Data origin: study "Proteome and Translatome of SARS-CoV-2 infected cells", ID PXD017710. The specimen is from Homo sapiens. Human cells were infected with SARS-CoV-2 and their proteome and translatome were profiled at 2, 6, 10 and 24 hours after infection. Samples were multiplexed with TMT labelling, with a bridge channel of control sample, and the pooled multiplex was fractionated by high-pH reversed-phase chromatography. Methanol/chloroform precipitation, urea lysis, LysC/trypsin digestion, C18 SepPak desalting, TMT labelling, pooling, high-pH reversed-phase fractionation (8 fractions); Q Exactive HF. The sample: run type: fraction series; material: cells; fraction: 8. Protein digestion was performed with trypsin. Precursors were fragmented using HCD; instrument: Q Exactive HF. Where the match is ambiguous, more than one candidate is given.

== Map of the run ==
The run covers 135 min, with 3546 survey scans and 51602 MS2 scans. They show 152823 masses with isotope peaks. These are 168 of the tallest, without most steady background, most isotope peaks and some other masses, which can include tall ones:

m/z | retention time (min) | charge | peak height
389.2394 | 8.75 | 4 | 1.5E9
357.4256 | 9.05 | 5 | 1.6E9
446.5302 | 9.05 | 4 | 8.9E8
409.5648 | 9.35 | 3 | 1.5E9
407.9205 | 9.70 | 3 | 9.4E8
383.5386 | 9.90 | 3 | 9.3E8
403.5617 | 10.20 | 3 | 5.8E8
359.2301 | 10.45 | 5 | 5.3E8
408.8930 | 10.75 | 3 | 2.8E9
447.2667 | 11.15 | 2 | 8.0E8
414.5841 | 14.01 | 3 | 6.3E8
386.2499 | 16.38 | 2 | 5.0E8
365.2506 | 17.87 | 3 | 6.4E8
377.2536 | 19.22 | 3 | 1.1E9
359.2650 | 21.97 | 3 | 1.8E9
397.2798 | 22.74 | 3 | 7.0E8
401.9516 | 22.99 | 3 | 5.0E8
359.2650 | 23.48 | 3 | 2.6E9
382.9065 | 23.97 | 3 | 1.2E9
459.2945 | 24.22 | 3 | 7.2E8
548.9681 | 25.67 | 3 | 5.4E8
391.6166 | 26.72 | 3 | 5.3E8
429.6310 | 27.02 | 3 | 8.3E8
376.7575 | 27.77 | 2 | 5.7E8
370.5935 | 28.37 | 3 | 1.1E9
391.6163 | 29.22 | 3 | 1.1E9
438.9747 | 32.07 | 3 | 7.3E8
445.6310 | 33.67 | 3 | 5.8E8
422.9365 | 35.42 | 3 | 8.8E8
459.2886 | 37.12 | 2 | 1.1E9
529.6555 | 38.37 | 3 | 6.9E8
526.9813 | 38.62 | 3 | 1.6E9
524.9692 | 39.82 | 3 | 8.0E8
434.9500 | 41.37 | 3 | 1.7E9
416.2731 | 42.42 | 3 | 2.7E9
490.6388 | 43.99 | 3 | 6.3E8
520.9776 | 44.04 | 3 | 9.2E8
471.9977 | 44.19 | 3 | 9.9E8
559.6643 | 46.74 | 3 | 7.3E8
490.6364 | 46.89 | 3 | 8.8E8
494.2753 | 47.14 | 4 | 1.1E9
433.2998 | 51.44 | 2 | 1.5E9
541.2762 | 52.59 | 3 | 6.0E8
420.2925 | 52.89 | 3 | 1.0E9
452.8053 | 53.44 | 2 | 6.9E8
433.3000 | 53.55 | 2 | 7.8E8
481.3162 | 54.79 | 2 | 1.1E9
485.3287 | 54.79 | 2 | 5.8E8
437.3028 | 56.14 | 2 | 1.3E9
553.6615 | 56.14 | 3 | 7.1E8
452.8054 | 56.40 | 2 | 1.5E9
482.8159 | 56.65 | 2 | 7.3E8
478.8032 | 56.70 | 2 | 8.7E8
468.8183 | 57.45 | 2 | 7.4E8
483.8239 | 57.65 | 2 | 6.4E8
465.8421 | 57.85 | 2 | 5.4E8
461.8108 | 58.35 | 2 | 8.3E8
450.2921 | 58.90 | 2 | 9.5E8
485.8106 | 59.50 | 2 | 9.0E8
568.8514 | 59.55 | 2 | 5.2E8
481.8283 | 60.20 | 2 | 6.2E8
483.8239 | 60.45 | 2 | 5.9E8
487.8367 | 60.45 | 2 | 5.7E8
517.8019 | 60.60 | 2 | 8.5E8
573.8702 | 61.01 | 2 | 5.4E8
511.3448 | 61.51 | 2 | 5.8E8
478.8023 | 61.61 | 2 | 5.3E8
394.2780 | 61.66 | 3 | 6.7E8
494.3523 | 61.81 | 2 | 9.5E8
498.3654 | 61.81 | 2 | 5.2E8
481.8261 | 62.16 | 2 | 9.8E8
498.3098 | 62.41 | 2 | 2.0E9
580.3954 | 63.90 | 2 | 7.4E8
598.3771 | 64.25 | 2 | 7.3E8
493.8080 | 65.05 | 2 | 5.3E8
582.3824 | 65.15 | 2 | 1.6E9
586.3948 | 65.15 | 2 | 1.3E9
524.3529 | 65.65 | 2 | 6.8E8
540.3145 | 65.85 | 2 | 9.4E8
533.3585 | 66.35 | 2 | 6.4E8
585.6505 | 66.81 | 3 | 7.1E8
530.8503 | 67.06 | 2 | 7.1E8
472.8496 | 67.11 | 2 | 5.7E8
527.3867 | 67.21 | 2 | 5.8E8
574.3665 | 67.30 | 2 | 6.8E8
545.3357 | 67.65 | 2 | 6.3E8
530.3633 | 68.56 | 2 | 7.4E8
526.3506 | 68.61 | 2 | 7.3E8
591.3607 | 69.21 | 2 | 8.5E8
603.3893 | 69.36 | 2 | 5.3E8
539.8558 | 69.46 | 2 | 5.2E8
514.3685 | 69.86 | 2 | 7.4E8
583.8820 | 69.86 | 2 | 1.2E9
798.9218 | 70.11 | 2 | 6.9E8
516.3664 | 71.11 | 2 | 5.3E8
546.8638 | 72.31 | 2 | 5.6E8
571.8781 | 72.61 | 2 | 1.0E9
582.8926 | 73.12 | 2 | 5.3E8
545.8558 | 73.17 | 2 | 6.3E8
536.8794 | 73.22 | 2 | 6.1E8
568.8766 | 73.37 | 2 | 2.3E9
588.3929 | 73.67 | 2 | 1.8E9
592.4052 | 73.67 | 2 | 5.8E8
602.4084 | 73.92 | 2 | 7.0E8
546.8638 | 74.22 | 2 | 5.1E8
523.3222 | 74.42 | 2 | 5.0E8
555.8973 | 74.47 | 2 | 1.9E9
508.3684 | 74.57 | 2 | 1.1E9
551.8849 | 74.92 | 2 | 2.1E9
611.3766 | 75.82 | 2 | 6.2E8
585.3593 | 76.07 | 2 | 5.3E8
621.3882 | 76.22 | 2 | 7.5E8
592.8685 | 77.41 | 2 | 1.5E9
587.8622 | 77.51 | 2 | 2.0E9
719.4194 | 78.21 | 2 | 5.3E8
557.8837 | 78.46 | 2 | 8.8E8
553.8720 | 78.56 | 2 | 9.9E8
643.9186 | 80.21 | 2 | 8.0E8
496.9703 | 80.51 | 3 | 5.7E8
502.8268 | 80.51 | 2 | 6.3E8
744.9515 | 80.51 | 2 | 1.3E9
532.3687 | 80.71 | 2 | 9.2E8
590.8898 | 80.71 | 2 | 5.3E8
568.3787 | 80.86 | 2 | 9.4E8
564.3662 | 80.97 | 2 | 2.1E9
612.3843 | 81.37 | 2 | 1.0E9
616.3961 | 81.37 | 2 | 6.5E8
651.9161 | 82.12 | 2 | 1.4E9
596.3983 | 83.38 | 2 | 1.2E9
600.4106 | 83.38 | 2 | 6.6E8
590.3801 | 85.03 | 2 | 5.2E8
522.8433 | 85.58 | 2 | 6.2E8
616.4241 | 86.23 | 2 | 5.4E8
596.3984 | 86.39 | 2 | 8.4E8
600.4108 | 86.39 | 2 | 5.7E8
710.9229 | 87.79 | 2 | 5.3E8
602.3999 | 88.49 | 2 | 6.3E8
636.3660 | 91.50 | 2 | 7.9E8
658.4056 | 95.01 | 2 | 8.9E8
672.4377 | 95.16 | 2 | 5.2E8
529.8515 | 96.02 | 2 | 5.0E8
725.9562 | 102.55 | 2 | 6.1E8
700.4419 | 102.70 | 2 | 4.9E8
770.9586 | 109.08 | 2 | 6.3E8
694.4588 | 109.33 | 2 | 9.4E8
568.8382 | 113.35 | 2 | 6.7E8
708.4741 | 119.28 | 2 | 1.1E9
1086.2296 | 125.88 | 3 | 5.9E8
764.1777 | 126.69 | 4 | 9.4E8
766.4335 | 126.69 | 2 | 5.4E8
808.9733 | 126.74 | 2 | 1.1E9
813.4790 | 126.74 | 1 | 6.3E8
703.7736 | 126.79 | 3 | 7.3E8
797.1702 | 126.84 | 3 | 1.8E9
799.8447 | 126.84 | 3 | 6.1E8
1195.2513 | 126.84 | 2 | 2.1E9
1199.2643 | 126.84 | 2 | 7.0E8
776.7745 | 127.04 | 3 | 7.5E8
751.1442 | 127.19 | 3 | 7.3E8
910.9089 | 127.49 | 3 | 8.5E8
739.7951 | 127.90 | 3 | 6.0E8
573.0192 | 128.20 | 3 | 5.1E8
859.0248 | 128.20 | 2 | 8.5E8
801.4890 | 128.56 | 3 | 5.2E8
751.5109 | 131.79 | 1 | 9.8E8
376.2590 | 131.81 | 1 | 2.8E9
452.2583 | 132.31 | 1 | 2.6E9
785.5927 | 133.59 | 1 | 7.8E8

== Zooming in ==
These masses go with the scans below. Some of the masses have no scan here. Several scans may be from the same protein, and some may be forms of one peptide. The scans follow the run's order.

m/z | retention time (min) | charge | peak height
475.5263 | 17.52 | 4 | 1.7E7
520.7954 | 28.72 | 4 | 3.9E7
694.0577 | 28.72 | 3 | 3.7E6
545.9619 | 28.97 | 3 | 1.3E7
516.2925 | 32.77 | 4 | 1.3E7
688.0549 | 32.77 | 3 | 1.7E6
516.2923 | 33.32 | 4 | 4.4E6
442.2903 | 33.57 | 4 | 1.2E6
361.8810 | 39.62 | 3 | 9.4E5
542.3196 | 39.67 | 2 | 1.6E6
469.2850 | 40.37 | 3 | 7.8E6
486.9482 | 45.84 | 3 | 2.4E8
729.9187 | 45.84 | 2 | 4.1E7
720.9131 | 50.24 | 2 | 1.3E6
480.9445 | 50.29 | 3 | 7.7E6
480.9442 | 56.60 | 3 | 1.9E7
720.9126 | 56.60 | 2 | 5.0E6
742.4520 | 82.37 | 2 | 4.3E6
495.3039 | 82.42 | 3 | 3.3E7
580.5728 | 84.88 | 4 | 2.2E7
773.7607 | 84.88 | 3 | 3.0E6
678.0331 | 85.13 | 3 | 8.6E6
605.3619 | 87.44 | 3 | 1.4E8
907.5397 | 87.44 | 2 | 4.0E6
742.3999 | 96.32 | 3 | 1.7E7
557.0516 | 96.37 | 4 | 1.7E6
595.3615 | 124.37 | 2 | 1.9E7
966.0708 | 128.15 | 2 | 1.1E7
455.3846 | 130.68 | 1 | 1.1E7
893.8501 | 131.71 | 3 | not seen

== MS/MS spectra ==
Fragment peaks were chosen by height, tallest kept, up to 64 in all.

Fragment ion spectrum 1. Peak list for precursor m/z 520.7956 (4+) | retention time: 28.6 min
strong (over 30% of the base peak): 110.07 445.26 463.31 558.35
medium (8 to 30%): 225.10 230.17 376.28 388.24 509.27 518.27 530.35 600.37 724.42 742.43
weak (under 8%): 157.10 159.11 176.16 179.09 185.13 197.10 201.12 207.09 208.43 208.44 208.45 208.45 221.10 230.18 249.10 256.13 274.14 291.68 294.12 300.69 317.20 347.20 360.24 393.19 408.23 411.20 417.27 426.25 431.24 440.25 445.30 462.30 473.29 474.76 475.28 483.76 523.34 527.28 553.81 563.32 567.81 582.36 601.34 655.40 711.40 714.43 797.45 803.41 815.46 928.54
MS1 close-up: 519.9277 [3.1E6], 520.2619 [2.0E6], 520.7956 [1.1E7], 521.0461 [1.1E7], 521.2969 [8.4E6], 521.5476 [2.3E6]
ID: [+229.1629]-SAGLPSHSSVISQHSK[+229.1629] 99%
Protein: Alpha-ketoglutarate dehydrogenase component 4 (KGD4, P82909)
Ion assignments: y1 at 376.28, y2 at 463.31, y3 at 600.37, y3^2 at 300.69, y5 at 815.46, y5^2 at 408.23, y6 at 928.54, y9^2 at 601.34, b1 at 317.20, b2 at 388.24, b3 at 445.26, b4 at 558.35, b5 at 655.40, b6 at 742.43, b7^2 at 440.25, b8^2 at 483.76, b9^2 at 527.28, y2-H2O at 445.30, y3-H2O at 582.36, y3-H2O^2 at 291.68, y4-NH3 at 711.40, y5-H2O at 797.45, b6-H2O at 724.42, b7-H2O^2 at 431.24, b8-H2O^2 at 474.76, b9-H2O^2 at 518.27, b10-H2O^2 at 567.81, a2 at 360.24, a3 at 417.27, a4 at 530.35, a6 at 714.43, internal SH-CO at 197.10, internal IS at 201.12, internal SH-H2O at 207.09, internal SH at 225.10, internal SSV-H2O at 256.13, internal SSV at 274.14, internal HSSV at 411.20, H immonium at 110.07, tag ion at 230.17

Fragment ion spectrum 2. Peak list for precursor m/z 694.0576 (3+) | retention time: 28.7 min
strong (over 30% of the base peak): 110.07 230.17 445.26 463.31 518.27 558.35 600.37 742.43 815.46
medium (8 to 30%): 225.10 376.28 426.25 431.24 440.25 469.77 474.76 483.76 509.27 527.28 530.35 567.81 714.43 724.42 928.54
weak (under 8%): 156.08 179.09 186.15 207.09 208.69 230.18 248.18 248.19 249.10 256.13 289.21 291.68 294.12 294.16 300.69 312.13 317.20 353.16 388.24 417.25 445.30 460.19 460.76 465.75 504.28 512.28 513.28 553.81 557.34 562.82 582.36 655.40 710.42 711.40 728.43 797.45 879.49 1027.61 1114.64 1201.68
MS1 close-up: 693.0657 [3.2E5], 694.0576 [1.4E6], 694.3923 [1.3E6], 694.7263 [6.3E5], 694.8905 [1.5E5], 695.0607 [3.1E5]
The same neutral mass as scan 1, at another charge and at about the same time. The peaks in common include scan 1's b8^2, b9^2, y1, y2, y3, y3^2, y5 and y6.
ID: [+229.1629]-SAGLPSHSSVISQHSK[+229.1629] 99%
Protein: Alpha-ketoglutarate dehydrogenase component 4 (KGD4, P82909)
Ion assignments: y1 at 376.28, y2 at 463.31, y3 at 600.37, y3^2 at 300.69, y4 at 728.43, y5 at 815.46, y6 at 928.54, y7 at 1027.61, y8 at 1114.64, y9 at 1201.68, b1 at 317.20, b2 at 388.24, b3 at 445.26, b4 at 558.35, b5 at 655.40, b6 at 742.43, b7 at 879.49, b7^2 at 440.25, b8^2 at 483.76, b9^2 at 527.28, y2-H2O at 445.30, y3-H2O at 582.36, y3-H2O^2 at 291.68, y4-H2O at 710.42, y4-NH3 at 711.40, y5-H2O at 797.45, b6-H2O at 724.42, b7-H2O^2 at 431.24, b8-H2O^2 at 474.76, b9-H2O^2 at 518.27, b10-H2O^2 at 567.81, a1 at 289.21, a4 at 530.35, a6 at 714.43, internal SH-H2O at 207.09, internal SH at 225.10, internal SHS-H2O at 294.12, internal SHS at 312.13, internal SQH at 353.16, H immonium at 110.07, tag ion at 230.17

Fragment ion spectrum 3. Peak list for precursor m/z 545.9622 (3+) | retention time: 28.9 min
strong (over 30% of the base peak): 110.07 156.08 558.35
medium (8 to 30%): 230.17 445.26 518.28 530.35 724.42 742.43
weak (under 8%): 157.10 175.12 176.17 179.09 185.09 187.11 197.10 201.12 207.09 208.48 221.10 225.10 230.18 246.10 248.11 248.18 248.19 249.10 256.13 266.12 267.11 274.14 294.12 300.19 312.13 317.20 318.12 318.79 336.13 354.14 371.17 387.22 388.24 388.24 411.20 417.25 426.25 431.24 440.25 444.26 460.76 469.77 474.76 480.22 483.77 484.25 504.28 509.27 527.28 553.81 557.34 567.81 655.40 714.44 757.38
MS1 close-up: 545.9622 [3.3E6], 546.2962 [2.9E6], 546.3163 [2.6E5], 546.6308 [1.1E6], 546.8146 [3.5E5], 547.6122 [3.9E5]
Relative to scan 2, this peptide measures about 444.29 Da lighter. Shared peaks include scan 2's b2, b3, b4, b5, b6, b7^2, b8^2 and b9^2. Moved by the same mass: scan 2's y3 to 156.08 (y1 here), y5 to 371.17 (y3 here), y6 to 484.25 (y4 here), y9 to 757.38 (y7 here).
ID: [+229.1629]-SAGLPSHSSVISQH 99%
Protein: Alpha-ketoglutarate dehydrogenase component 4 (KGD4, P82909)
Ion assignments: y1 at 156.08, y3 at 371.17, y4 at 484.25, y7 at 757.38, b1 at 317.20, b2 at 388.24, b3 at 445.26, b4 at 558.35, b5 at 655.40, b6 at 742.43, b7^2 at 440.25, b8^2 at 483.77, b9^2 at 527.28, y2-H2O at 266.12, y2-NH3 at 267.11, y3-NH3 at 354.14, b6-H2O at 724.42, b7-H2O^2 at 431.24, b8-H2O^2 at 474.76, b9-H2O^2 at 518.28, b10-H2O^2 at 567.81, a4 at 530.35, a6 at 714.44, internal PS-CO at 157.10, internal PS at 185.09, internal SV at 187.11, internal SH-CO at 197.10, internal IS at 201.12, internal SH-H2O at 207.09, internal SH at 225.10, internal SSV-H2O at 256.13, internal SSV at 274.14, internal SHS-H2O at 294.12, internal SVI at 300.19, internal SHS at 312.13, internal SSVI at 387.22, internal HSSV at 411.20, H immonium at 110.07, tag ion at 230.17

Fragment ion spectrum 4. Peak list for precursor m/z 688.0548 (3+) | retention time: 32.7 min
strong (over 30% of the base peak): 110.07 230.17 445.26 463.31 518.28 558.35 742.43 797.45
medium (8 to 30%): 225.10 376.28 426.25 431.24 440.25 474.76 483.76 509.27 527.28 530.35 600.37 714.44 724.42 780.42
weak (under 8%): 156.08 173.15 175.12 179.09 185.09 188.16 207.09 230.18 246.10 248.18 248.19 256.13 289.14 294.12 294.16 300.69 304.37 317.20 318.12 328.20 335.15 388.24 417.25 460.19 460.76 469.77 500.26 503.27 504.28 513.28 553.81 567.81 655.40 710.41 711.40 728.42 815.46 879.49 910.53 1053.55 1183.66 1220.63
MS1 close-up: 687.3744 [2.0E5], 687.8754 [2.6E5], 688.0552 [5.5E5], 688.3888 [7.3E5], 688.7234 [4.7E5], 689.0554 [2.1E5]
Compared with scan 2, this peptide measures about 18.01 Da lighter. Recurring here: scan 2's b7^2, b8^2, b9^2, y1, y2, y3, y3^2 and y4. Shifted by that mass: scan 2's y5 to 797.45, y6 to 910.53, y9 to 1183.66.
ID: [+229.1629]-SAGLPSHSSVIS[-18.0106]QHSK[+229.1629] 90%
Protein: Alpha-ketoglutarate dehydrogenase component 4 (KGD4, P82909)
Ion assignments: y1 at 376.28, y2 at 463.31, y3 at 600.37, y3^2 at 300.69, y4 at 728.42, y5 at 797.45, y6 at 910.53, y9 at 1183.66, b1 at 317.20, b2 at 388.24, b3 at 445.26, b4 at 558.35, b5 at 655.40, b6 at 742.43, b7 at 879.49, b7^2 at 440.25, b8^2 at 483.76, b9 at 1053.55, b9^2 at 527.28, y4-H2O at 710.41, y4-NH3 at 711.40, y5-NH3 at 780.42, b6-H2O at 724.42, b7-H2O^2 at 431.24, b8-H2O^2 at 474.76, b9-H2O^2 at 518.28, b10-H2O^2 at 567.81, a4 at 530.35, a6 at 714.44, internal PS at 185.09, internal SH-H2O at 207.09, internal SH at 225.10, internal S[-18.0106]QH at 335.15, H immonium at 110.07, tag ion at 230.17

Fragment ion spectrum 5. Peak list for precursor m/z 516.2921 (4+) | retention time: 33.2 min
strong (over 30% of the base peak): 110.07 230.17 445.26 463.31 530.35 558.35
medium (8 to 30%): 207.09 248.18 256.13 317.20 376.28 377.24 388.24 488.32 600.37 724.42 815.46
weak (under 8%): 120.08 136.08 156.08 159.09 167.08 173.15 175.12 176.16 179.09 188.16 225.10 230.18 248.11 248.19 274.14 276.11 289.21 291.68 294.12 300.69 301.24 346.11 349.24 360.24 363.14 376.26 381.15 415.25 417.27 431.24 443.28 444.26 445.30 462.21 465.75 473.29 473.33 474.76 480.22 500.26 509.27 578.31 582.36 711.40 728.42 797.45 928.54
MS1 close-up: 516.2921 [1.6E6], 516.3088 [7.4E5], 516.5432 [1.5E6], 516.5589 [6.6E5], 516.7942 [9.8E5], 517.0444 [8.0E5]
The same neutral mass as scan 4, at another charge and at about the same time. A modification may sit on another residue here, which would move the fragments between the two sites. Recurring here: scan 4's b2, b3, b4, y1, y2, y3, y3^2 and y4.
ID: [+229.1629]-SAGLPS[-18.0106]HSSVISQHSK[+229.1629] 75% or [+229.1629]-SAGLPSHS[-18.0106]SVISQHSK[+229.1629] 10% or anything else 15%
Same sequence; the site is what is uncertain.
Protein: Alpha-ketoglutarate dehydrogenase component 4 (KGD4, P82909)
Ion assignments (first sequence): y1 at 376.28, y2 at 463.31, y3 at 600.37, y3^2 at 300.69, y4 at 728.42, y5 at 815.46, y6 at 928.54, b1 at 317.20, b2 at 388.24, b3 at 445.26, b4 at 558.35, b6 at 724.42, b7^2 at 431.24, b8^2 at 474.76, y2-H2O at 445.30, y3-H2O at 582.36, y3-H2O^2 at 291.68, y4-NH3 at 711.40, y5-H2O at 797.45, b8-H2O^2 at 465.75, b9-H2O^2 at 509.27, a1 at 289.21, a2 at 360.24, a3 at 417.27, a4 at 530.35, internal PS[-18.0106] at 167.08, internal S[-18.0106]H-CO at 179.09, internal S[-18.0106]H at 207.09, internal HS at 225.10, internal SSV-H2O at 256.13, internal SSV at 274.14, internal S[-18.0106]HS-H2O at 276.11, internal S[-18.0106]HS at 294.12, internal S[-18.0106]HSS at 381.15, H immonium at 110.07, tag ion at 230.17

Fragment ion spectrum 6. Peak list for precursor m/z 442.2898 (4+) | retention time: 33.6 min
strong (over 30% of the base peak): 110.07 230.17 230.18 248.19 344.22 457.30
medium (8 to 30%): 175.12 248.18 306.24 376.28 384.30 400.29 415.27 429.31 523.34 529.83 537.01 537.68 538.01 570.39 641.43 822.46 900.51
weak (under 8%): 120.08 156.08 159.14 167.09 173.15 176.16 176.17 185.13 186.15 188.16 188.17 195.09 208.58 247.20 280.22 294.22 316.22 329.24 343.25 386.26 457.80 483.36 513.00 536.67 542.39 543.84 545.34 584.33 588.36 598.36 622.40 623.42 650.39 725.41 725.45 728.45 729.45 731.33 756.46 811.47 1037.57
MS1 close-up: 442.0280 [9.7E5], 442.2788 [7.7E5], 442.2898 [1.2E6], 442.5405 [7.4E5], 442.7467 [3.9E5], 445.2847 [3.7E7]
ID: [+229.1629]-K[+229.1629]K[+229.1629]PSDFK[+229.1629] 90%
Protein: Transcriptional regulator ATRX (ATRX, P46100)
Ion assignments: y1 at 376.28, y2 at 523.34, y5 at 822.46, b1^2 at 294.22, b5^2 at 622.40, b5^3 at 415.27, F immonium at 120.08, tag ion at 230.17

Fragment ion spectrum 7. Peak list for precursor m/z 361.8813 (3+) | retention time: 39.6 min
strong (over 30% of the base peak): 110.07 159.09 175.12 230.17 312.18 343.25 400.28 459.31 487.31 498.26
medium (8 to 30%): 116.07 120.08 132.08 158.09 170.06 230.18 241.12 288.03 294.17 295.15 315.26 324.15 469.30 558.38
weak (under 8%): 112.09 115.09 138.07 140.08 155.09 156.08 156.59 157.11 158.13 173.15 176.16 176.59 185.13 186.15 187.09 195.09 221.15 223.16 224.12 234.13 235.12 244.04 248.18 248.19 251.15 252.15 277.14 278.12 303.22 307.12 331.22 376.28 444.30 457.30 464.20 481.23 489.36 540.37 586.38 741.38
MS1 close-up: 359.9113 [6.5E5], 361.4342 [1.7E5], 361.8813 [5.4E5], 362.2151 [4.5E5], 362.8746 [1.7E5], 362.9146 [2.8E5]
ID: [+229.1629]-IGSVWHR 99%
Protein: Nuclear receptor-binding protein 2 (NRBP2, Q9NSY0)
Ion assignments: y1 at 175.12, y2 at 312.18, y2^2 at 156.59, y3 at 498.26, y6 at 741.38, b1 at 343.25, b2 at 400.28, b3 at 487.31, b4 at 586.38, y1-H2O at 157.11, y1-NH3 at 158.09, y2-H2O at 294.17, y2-NH3 at 295.15, y3-NH3 at 481.23, y3-NH3^2 at 241.12, b3-H2O at 469.30, a1 at 315.26, a3 at 459.31, a4 at 558.38, internal WH at 324.15, H immonium at 110.07, R-NH3 immonium at 112.09, W immonium at 159.09, tag ion at 230.17

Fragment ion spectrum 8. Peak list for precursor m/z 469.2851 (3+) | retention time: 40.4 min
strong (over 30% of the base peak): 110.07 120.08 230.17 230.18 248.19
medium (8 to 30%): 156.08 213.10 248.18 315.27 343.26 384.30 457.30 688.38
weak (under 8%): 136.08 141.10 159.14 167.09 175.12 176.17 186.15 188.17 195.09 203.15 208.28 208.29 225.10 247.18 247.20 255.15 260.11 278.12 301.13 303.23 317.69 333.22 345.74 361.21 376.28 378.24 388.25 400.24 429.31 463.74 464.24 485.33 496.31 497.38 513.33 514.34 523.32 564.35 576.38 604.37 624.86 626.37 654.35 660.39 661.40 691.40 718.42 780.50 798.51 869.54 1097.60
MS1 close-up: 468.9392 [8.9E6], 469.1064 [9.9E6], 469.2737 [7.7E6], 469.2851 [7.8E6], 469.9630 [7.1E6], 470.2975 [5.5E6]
ID: none found

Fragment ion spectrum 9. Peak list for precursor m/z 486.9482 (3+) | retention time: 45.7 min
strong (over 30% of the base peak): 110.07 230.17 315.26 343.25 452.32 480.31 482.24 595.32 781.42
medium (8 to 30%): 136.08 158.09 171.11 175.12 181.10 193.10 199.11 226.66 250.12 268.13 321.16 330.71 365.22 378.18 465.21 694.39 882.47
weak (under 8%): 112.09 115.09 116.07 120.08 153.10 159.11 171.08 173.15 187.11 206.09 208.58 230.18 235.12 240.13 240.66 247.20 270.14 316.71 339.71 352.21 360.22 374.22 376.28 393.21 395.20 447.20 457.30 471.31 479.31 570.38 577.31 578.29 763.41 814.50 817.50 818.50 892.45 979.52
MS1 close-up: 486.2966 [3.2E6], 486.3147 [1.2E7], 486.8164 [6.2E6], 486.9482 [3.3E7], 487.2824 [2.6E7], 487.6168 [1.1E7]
ID: [+229.1629]-IHPTSVISGYR 99%
Protein: T-complex protein 1 subunit alpha (TCP1, P17987)
Ion assignments: y1 at 175.12, y3 at 395.20, y4 at 482.24, y5 at 595.32, y6 at 694.39, y7 at 781.42, y8 at 882.47, y9 at 979.52, b1 at 343.25, b2 at 480.31, b2^2 at 240.66, b4^2 at 339.71, y1-NH3 at 158.09, y2-NH3 at 321.16, y3-NH3 at 378.18, y4-NH3 at 465.21, y5-H2O at 577.31, y5-NH3 at 578.29, y7-H2O at 763.41, b4-H2O^2 at 330.71, b5-H2O^2 at 374.22, a1 at 315.26, a2 at 452.32, internal SV-CO at 159.11, internal PT-CO at 171.11, internal PT-H2O at 181.10, internal SV at 187.11, internal PT at 199.11, internal HP at 235.12, H immonium at 110.07, R-NH3 immonium at 112.09, Y immonium at 136.08, tag ion at 230.17

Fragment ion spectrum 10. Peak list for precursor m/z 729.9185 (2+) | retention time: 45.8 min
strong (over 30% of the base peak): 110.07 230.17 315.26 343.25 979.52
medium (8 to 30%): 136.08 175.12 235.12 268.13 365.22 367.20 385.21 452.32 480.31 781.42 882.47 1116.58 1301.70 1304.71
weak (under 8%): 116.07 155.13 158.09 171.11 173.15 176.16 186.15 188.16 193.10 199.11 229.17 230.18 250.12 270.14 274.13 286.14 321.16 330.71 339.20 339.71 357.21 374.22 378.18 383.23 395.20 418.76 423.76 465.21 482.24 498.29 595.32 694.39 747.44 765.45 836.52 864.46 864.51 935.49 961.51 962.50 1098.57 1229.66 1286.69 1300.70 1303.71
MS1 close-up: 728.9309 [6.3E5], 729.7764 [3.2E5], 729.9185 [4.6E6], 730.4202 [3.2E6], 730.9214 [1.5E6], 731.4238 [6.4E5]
The same neutral mass as scan 9, in a different charge state and at about the same time. Recurring here: that scan's y1, y3, y4, y5, y6, y7, y8 and y9.
ID: [+229.1629]-IHPTSVISGYR 99%
Protein: T-complex protein 1 subunit alpha (TCP1, P17987)
Ion assignments: y1 at 175.12, y3 at 395.20, y4 at 482.24, y5 at 595.32, y6 at 694.39, y7 at 781.42, y8 at 882.47, y9 at 979.52, y10 at 1116.58, b1 at 343.25, b2 at 480.31, b5 at 765.45, b5^2 at 383.23, b6 at 864.51, y1-NH3 at 158.09, y2-NH3 at 321.16, y3-NH3 at 378.18, y4-NH3 at 465.21, y8-H2O at 864.46, y9-H2O at 961.51, y9-NH3 at 962.50, y10-H2O at 1098.57, b5-H2O at 747.44, b5-H2O^2 at 374.22, b6-H2O^2 at 423.76, a1 at 315.26, a2 at 452.32, a6 at 836.52, internal PT-CO at 171.11, internal PT at 199.11, internal HP at 235.12, internal PTS-H2O at 268.13, internal PTS at 286.14, internal VISG at 357.21, internal PTSV at 385.21, internal PTSVI at 498.29, H immonium at 110.07, Y immonium at 136.08, tag ion at 230.17

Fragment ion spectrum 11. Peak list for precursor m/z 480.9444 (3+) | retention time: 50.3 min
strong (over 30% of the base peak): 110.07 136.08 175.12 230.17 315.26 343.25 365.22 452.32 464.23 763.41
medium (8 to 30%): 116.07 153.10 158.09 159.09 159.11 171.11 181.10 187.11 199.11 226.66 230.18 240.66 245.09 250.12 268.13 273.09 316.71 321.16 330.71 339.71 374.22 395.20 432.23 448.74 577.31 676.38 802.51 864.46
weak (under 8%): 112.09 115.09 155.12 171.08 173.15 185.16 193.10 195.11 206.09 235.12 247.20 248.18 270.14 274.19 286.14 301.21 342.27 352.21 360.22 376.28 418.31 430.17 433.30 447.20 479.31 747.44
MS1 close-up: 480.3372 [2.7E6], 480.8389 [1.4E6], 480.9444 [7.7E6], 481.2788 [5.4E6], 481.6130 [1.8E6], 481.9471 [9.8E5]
Against scan 10, this peptide measures about 18.01 Da lighter. Shared peaks include scan 10's b1, y1 and y3. Shifted by that mass: that scan's y4 to 464.23, y5 to 577.31, y6 to 676.38, y7 to 763.41, y8 to 864.46.
ID: [+229.1629]-IHPTSVIS[-18.0106]GYR 90%
Protein: T-complex protein 1 subunit alpha (TCP1, P17987)
Ion assignments: y1 at 175.12, y3 at 395.20, y4 at 464.23, y5 at 577.31, y6 at 676.38, y7 at 763.41, y8 at 864.46, b1 at 343.25, b2^2 at 240.66, b4^2 at 339.71, y1-NH3 at 158.09, y2-NH3 at 321.16, y4-NH3 at 447.20, b4-H2O^2 at 330.71, b5-H2O at 747.44, b5-H2O^2 at 374.22, a1 at 315.26, a2 at 452.32, internal SV-CO at 159.11, internal PT-CO at 171.11, internal PT-H2O at 181.10, internal SV at 187.11, internal PT at 199.11, internal HP at 235.12, internal PTS-H2O at 268.13, internal PTS at 286.14, H immonium at 110.07, R-NH3 immonium at 112.09, Y immonium at 136.08, tag ion at 230.17

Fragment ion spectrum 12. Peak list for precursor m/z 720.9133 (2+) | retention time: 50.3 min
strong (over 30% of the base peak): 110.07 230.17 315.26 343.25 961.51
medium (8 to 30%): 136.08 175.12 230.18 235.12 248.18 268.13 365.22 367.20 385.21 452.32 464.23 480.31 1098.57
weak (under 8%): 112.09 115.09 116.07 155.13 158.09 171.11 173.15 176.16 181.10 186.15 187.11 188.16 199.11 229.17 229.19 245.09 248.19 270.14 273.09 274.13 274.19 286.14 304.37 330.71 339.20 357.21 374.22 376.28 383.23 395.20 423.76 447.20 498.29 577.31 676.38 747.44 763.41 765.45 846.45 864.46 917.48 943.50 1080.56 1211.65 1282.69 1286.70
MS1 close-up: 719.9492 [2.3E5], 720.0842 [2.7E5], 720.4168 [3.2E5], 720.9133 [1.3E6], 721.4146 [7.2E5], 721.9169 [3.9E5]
The same neutral mass as scan 11, at another charge and at about the same time. Recurring here: that scan's b1, y1, y3, y4, y5, y6, y7 and y8.
ID: [+229.1629]-IHPTSVIS[-18.0106]GYR 90%
Protein: T-complex protein 1 subunit alpha (TCP1, P17987)
Ion assignments: y1 at 175.12, y3 at 395.20, y4 at 464.23, y5 at 577.31, y6 at 676.38, y7 at 763.41, y8 at 864.46, y9 at 961.51, y10 at 1098.57, b1 at 343.25, b2 at 480.31, b5 at 765.45, b5^2 at 383.23, y1-NH3 at 158.09, y4-NH3 at 447.20, y8-H2O at 846.45, y9-H2O at 943.50, y10-H2O at 1080.56, b5-H2O at 747.44, b5-H2O^2 at 374.22, b6-H2O^2 at 423.76, a1 at 315.26, a2 at 452.32, internal PT-CO at 171.11, internal PT-H2O at 181.10, internal SV at 187.11, internal PT at 199.11, internal HP at 235.12, internal PTS-H2O at 268.13, internal PTS at 286.14, internal VIS[-18.0106]G at 339.20, internal PTSV at 385.21, internal PTSVI at 498.29, H immonium at 110.07, R-NH3 immonium at 112.09, Y immonium at 136.08, tag ion at 230.17

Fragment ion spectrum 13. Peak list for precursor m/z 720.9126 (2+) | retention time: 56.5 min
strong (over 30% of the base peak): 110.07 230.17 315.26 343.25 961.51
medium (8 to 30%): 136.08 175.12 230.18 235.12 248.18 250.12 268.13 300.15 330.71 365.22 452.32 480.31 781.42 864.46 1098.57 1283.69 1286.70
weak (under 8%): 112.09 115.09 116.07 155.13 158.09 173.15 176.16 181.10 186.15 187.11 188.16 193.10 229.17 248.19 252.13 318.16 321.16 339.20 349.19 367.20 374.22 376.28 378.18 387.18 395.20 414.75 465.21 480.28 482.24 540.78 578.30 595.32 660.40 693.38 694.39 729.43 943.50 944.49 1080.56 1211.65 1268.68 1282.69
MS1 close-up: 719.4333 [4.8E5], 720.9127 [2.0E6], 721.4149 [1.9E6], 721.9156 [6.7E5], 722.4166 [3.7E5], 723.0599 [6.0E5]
The same neutral mass as scan 11, at another charge, but 6 min later. A modification may sit on another residue here, which would move the fragments between the two sites. The peaks in common include scan 11's b1, y1, y3 and y8.
ID: [+229.1629]-IHPT[-18.0106]SVISGYR 85% or anything else 15%
Protein: T-complex protein 1 subunit alpha (TCP1, P17987)
Ion assignments: y1 at 175.12, y3 at 395.20, y4 at 482.24, y5 at 595.32, y6 at 694.39, y7 at 781.42, y8 at 864.46, y9 at 961.51, y10 at 1098.57, b1 at 343.25, b2 at 480.31, b4 at 660.40, b5^2 at 374.22, y1-NH3 at 158.09, y2-NH3 at 321.16, y3-NH3 at 378.18, y4-NH3 at 465.21, y5-NH3 at 578.30, y9-H2O at 943.50, y9-NH3 at 944.49, y10-H2O at 1080.56, y10-H2O^2 at 540.78, b5-H2O at 729.43, b5-H2O^2 at 365.22, b6-H2O^2 at 414.75, a1 at 315.26, a2 at 452.32, internal PT[-18.0106] at 181.10, internal SV at 187.11, internal HP at 235.12, internal PT[-18.0106]S-H2O at 250.12, internal PT[-18.0106]S at 268.13, internal HPT[-18.0106]-H2O at 300.15, internal HPT[-18.0106] at 318.16, internal PT[-18.0106]SV at 367.20, internal PT[-18.0106]SVI at 480.28, H immonium at 110.07, R-NH3 immonium at 112.09, Y immonium at 136.08, tag ion at 230.17

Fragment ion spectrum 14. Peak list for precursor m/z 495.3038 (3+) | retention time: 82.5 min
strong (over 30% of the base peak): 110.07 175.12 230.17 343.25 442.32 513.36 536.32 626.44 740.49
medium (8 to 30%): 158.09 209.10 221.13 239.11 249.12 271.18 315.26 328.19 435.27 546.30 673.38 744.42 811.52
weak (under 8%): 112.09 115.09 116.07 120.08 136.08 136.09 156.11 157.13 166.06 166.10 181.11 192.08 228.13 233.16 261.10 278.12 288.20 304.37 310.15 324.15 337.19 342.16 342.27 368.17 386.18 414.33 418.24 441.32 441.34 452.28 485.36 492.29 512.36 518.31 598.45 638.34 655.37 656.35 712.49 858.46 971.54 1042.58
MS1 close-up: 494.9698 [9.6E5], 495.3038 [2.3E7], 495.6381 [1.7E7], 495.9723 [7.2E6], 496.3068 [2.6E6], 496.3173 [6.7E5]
ID: [+229.1629]-IVALNAHTFLR 99%
Protein: rRNA 2'-O-methyltransferase fibrillarin (FBL, P22087) (or a close relative)
Ion assignments: y1 at 175.12, y2 at 288.20, y3 at 435.27, y4 at 536.32, y5 at 673.38, y5^2 at 337.19, y6 at 744.42, y7 at 858.46, y8 at 971.54, y9 at 1042.58, b1 at 343.25, b2 at 442.32, b3 at 513.36, b4 at 626.44, b5 at 740.49, b6 at 811.52, y1-NH3 at 158.09, y2-NH3 at 271.18, y3-NH3 at 418.24, y4-H2O at 518.31, y5-H2O at 655.37, y5-NH3 at 656.35, y5-H2O^2 at 328.19, a1 at 315.26, a2 at 414.33, a3 at 485.36, a4 at 598.45, a5 at 712.49, internal AH-CO at 181.11, internal AH at 209.10, internal TF-CO at 221.13, internal LN at 228.13, internal HT at 239.11, internal TF at 249.12, internal AHT at 310.15, internal HTF-H2O at 368.17, internal HTF at 386.18, H immonium at 110.07, R-NH3 immonium at 112.09, F immonium at 120.08, tag ion at 230.17

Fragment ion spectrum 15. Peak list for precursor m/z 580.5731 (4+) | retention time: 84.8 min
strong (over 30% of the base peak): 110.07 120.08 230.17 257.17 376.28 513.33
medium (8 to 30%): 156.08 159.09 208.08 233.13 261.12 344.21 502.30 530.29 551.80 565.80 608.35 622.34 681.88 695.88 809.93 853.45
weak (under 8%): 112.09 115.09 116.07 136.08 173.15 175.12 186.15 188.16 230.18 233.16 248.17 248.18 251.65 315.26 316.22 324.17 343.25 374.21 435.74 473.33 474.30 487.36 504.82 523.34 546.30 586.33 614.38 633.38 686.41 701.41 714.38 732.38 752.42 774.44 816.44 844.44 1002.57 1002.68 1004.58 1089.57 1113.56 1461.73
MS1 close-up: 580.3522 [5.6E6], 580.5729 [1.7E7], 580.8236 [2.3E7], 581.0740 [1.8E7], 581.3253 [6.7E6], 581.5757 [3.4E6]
ID: [+229.1629]-NWPSRPYLFLDSTHK[+229.1629] 99%
Protein: Unconventional myosin-Ib (MYO1B, O43795)
Ion assignments: y1 at 376.28, y2 at 513.33, y2^2 at 257.17, y3 at 614.38, y4 at 701.41, y5 at 816.44, b1 at 344.21, b2 at 530.29, b4 at 714.38, b5^2 at 435.74, b7^2 at 565.80, b8^2 at 622.34, b9^2 at 695.88, b10^2 at 752.42, b11^2 at 809.93, b12^2 at 853.45, b7-NH3 at 1113.56, b12-H2O^2 at 844.44, a1 at 316.22, a2 at 502.30, internal PY-CO at 233.13, internal PY at 261.12, internal PYL at 374.21, H immonium at 110.07, R-NH3 immonium at 112.09, F immonium at 120.08, Y immonium at 136.08, W immonium at 159.09, tag ion at 230.17

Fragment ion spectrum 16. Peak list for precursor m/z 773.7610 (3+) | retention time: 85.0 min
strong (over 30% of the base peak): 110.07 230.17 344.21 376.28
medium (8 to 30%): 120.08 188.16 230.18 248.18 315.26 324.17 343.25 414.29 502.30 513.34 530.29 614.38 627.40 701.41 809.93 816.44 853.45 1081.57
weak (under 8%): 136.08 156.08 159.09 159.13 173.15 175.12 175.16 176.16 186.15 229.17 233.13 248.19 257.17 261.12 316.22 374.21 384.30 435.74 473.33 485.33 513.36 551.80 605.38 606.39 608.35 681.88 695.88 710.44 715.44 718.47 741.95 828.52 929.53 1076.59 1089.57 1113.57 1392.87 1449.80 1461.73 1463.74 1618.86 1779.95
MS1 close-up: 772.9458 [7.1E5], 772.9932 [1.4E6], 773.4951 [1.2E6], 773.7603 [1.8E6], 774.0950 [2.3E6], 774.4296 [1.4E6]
Same neutral mass as scan 15, in a different charge state and at about the same time. The peaks in common include scan 15's b11^2, b12^2, y1, y2, y2^2, y3, y4 and y5.
ID: [+229.1629]-NWPSRPYLFLDSTHK[+229.1629] 99%
Protein: Unconventional myosin-Ib (MYO1B, O43795)
Ion assignments: y1 at 376.28, y2 at 513.34, y2^2 at 257.17, y3 at 614.38, y4 at 701.41, y5 at 816.44, y6 at 929.53, y7 at 1076.59, y10 at 1449.80, b1 at 344.21, b2 at 530.29, b5^2 at 435.74, b9^2 at 695.88, b11 at 1618.86, b11^2 at 809.93, b12^2 at 853.45, b7-NH3 at 1113.57, a1 at 316.22, a2 at 502.30, internal PY-CO at 233.13, internal PY at 261.12, internal PYL at 374.21, H immonium at 110.07, F immonium at 120.08, Y immonium at 136.08, W immonium at 159.09, tag ion at 230.17

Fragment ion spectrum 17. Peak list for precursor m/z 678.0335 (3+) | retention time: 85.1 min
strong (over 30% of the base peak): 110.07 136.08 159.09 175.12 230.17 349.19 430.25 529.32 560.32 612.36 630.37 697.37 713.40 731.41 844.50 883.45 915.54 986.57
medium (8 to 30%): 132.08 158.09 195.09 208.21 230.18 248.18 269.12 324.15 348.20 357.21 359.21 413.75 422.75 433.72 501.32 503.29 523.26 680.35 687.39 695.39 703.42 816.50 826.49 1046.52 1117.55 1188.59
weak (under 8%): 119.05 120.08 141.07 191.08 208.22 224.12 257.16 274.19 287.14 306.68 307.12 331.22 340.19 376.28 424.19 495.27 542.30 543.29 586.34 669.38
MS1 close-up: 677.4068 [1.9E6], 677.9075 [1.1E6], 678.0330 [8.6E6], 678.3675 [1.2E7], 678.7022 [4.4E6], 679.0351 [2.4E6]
ID: [+229.1629]-EAVTTIAAYWHGTQVR 99%
Protein: a variant or close relative of Unconventional myosin-Ib (MYO1B, O43795)
Ion assignments: y1 at 175.12, y2 at 274.19, y4 at 503.29, y5 at 560.32, y6 at 697.37, y6^2 at 349.19, y7 at 883.45, y8 at 1046.52, y9 at 1117.55, y10 at 1188.59, b1 at 359.21, b2 at 430.25, b3 at 529.32, b4 at 630.37, b5 at 731.41, b6 at 844.50, b7 at 915.54, b8 at 986.57, y1-NH3 at 158.09, y2-NH3 at 257.16, y5-H2O at 542.30, y5-NH3 at 543.29, y6-NH3 at 680.35, y6-H2O^2 at 340.19, y7-NH3^2 at 433.72, b4-H2O at 612.36, b5-H2O at 713.40, b6-H2O at 826.49, a1 at 331.22, a3 at 501.32, a5 at 703.42, a6 at 816.50, internal HG at 195.09, internal GTQ-H2O at 269.12, internal GTQ at 287.14, internal WH at 324.15, internal HGTQ at 424.19, H immonium at 110.07, Y immonium at 136.08, W immonium at 159.09, tag ion at 230.17

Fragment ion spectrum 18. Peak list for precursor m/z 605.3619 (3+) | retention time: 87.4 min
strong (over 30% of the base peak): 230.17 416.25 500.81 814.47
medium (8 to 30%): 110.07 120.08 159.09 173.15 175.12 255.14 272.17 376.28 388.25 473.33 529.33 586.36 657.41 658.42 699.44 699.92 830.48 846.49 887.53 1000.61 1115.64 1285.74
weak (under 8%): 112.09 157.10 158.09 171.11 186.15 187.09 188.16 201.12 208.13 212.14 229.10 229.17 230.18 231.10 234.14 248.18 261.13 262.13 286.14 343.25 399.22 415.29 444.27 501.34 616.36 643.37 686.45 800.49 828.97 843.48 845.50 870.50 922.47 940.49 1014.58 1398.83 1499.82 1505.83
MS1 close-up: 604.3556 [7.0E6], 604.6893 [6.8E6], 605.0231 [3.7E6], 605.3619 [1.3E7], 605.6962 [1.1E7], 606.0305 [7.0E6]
ID: [+229.1629]-WIGLDLSNGK[+229.1629]PR 99%
Protein: T-complex protein 1 subunit alpha (TCP1, P17987)
Ion assignments: y1 at 175.12, y2 at 272.17, y4 at 686.45, y5 at 800.49, y6 at 887.53, y6^2 at 444.27, y7 at 1000.61, y7^2 at 500.81, y8 at 1115.64, y10 at 1285.74, y10^2 at 643.37, y11 at 1398.83, y11^2 at 699.92, b1 at 416.25, b2 at 529.33, b3 at 586.36, b4 at 699.44, b5 at 814.47, b7 at 1014.58, y1-NH3 at 158.09, y2-NH3 at 255.14, y6-NH3 at 870.50, a1 at 388.25, a2 at 501.34, internal IG at 171.11, internal LS at 201.12, internal GLD at 286.14, internal IGLD at 399.22, internal GK[+229.1629] at 415.29, internal SNGK[+229.1629] at 616.36, R-NH3 immonium at 112.09, W immonium at 159.09, tag ion at 230.17

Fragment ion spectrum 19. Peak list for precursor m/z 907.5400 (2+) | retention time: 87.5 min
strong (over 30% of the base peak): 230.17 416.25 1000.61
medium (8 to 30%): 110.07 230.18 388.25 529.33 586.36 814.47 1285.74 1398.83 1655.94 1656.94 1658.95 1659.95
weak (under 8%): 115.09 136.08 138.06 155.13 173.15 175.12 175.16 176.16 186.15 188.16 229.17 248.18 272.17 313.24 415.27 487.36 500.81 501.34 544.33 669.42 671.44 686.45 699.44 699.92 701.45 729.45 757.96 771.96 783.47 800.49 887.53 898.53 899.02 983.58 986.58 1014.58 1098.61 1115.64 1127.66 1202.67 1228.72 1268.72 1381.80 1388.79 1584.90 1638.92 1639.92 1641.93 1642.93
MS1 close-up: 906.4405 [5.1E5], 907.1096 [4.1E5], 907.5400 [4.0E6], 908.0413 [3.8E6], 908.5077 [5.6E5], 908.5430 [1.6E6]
The same neutral mass as scan 18, in a different charge state and at about the same time. The peaks in common include that scan's y5, y6, y7, y7^2, y8, y10, y11 and y11^2.
ID: [+229.1629]-WIGLDLSNGK[+229.1629]PR 99%
Protein: T-complex protein 1 subunit alpha (TCP1, P17987)
Ion assignments: y1 at 175.12, y2 at 272.17, y4 at 686.45, y5 at 800.49, y6 at 887.53, y7 at 1000.61, y7^2 at 500.81, y8 at 1115.64, y9 at 1228.72, y10 at 1285.74, y11 at 1398.83, y11^2 at 699.92, b1 at 416.25, b2 at 529.33, b3 at 586.36, b4 at 699.44, b5 at 814.47, b7 at 1014.58, b10^2 at 771.96, y4-NH3 at 669.42, y5-NH3 at 783.47, y7-NH3 at 983.58, y8-NH3 at 1098.61, y10-NH3 at 1268.72, y11-NH3 at 1381.80, a1 at 388.25, a2 at 501.34, a4 at 671.44, a7 at 986.58, prec-H2O^2 at 898.53, prec-NH3^2 at 899.02, tag ion at 230.17

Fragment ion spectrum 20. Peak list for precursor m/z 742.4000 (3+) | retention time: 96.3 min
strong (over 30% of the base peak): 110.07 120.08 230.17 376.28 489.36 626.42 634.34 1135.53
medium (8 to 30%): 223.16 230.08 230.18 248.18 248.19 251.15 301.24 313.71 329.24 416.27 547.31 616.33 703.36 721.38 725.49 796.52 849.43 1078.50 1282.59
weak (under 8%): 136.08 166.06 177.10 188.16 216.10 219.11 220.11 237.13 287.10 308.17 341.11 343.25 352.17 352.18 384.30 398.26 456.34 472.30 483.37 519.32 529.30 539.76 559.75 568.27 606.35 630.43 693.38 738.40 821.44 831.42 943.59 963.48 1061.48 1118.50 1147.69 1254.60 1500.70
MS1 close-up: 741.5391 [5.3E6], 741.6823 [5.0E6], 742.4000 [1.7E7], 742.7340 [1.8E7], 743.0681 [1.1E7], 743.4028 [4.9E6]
ID: [+229.1629]-VSMSSQNDGFFAVHLK[+229.1629] 99%
Protein: Unconventional myosin-Ib (MYO1B, O43795)
Ion assignments: y1 at 376.28, y2 at 489.36, y3 at 626.42, y3^2 at 313.71, y4 at 725.49, y5 at 796.52, y6 at 943.59, y6^2 at 472.30, y8 at 1147.69, b1 at 329.24, b2 at 416.27, b3 at 547.31, b4 at 634.34, b5 at 721.38, b6 at 849.43, b7 at 963.48, b8 at 1078.50, b9 at 1135.53, b10 at 1282.59, b12 at 1500.70, b2-H2O at 398.26, b3-H2O at 529.30, b4-H2O at 616.33, b5-H2O at 703.36, b6-H2O at 831.42, b8-NH3 at 1061.48, b9-NH3 at 1118.50, a1 at 301.24, a3 at 519.32, a4 at 606.35, a5 at 693.38, a6 at 821.44, a10 at 1254.60, internal SQ at 216.10, internal FA at 219.11, internal HL-CO at 223.16, internal ND at 230.08, internal VH at 237.13, internal HL at 251.15, internal NDG at 287.10, internal AVH at 308.17, internal GFF at 352.17, H immonium at 110.07, F immonium at 120.08, tag ion at 230.17

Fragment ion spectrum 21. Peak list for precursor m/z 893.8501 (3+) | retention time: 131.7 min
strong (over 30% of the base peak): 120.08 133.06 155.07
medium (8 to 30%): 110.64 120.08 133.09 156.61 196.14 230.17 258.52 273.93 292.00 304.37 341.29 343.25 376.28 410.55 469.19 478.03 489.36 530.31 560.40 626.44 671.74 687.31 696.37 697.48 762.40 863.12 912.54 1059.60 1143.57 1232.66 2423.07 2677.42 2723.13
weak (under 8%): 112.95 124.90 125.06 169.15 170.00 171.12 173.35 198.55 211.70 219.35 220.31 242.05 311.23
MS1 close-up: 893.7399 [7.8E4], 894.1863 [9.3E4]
ID: [+229.1629]-IIGINGDFFANMVVDAVLAIK[+229.1629] with an M+1 precursor 80% or [+229.1629]-IIGINGDFFAN[+0.9840]MVVDAVLAIK[+229.1629] 10%
A deamidated peptide is hard to tell from a heavier isotope of the unmodified one.
Protein: T-complex protein 1 subunit alpha (TCP1, P17987)
Ion assignments (first sequence): y1 at 376.28, y2 at 489.36, y3 at 560.40, b1 at 343.25, b4 at 626.44, b7 at 912.54, b8 at 1059.60, F immonium at 120.08, tag ion at 230.17

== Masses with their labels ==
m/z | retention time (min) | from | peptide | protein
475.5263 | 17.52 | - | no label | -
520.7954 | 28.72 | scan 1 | [+229.1629]-SAGLPSHSSVISQHSK[+229.1629] | KGD4
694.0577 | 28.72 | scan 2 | [+229.1629]-SAGLPSHSSVISQHSK[+229.1629] | KGD4
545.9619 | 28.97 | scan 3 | [+229.1629]-SAGLPSHSSVISQH | KGD4
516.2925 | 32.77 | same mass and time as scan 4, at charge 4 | [+229.1629]-SAGLPSHSSVIS[-18.0106]QHSK[+229.1629] | KGD4
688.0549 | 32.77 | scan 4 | [+229.1629]-SAGLPSHSSVIS[-18.0106]QHSK[+229.1629] | KGD4
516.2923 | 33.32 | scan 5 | [+229.1629]-SAGLPS[-18.0106]HSSVISQHSK[+229.1629] (site uncertain) | KGD4
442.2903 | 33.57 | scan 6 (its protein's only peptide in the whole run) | [+229.1629]-K[+229.1629]K[+229.1629]PSDFK[+229.1629] | ATRX (rests on one peptide)
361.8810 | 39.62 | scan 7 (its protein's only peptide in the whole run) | [+229.1629]-IGSVWHR | NRBP2 (rests on one peptide)
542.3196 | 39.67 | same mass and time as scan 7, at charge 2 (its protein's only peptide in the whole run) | [+229.1629]-IGSVWHR | NRBP2 (rests on one peptide)
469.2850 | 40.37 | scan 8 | no label | -
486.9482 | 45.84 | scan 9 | [+229.1629]-IHPTSVISGYR | TCP1
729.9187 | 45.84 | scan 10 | [+229.1629]-IHPTSVISGYR | TCP1
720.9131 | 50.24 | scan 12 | [+229.1629]-IHPTSVIS[-18.0106]GYR | TCP1
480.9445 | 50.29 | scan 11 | [+229.1629]-IHPTSVIS[-18.0106]GYR | TCP1
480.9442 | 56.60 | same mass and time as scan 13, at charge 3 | [+229.1629]-IHPT[-18.0106]SVISGYR | TCP1
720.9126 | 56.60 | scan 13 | [+229.1629]-IHPT[-18.0106]SVISGYR | TCP1
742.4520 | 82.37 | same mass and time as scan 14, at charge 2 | [+229.1629]-IVALNAHTFLR | FBL (or a close relative)
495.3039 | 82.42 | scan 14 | [+229.1629]-IVALNAHTFLR | FBL (or a close relative)
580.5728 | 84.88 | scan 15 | [+229.1629]-NWPSRPYLFLDSTHK[+229.1629] | MYO1B
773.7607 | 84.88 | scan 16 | [+229.1629]-NWPSRPYLFLDSTHK[+229.1629] | MYO1B
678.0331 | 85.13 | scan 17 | [+229.1629]-EAVTTIAAYWHGTQVR | a variant or close relative of MYO1B
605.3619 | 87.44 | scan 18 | [+229.1629]-WIGLDLSNGK[+229.1629]PR | TCP1
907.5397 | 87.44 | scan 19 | [+229.1629]-WIGLDLSNGK[+229.1629]PR | TCP1
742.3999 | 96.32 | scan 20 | [+229.1629]-VSMSSQNDGFFAVHLK[+229.1629] | MYO1B
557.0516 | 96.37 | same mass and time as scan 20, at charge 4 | [+229.1629]-VSMSSQNDGFFAVHLK[+229.1629] | MYO1B
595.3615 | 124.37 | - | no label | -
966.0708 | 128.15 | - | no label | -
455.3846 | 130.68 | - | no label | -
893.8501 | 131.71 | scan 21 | [+229.1629]-IIGINGDFFANMVVDAVLAIK[+229.1629] with an M+1 precursor (uncertain) | TCP1

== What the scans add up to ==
- Scans 1, 2, 3, 4 and 5: 2 peptides of Alpha-ketoglutarate dehydrogenase component 4 (KGD4, P82909). These scans cover residues 42-57 of its 103 residues.
- Scans 9, 10, 11, 12, 13, 18, 19 and 21: 3 peptides of T-complex protein 1 subunit alpha (TCP1, P17987). These scans cover residues 112-122, 160-180 and 485-496 of its 556 residues.
- Scans 15, 16, 17 and 20: 3 peptides of Unconventional myosin-Ib (MYO1B, O43795) or of its close relatives.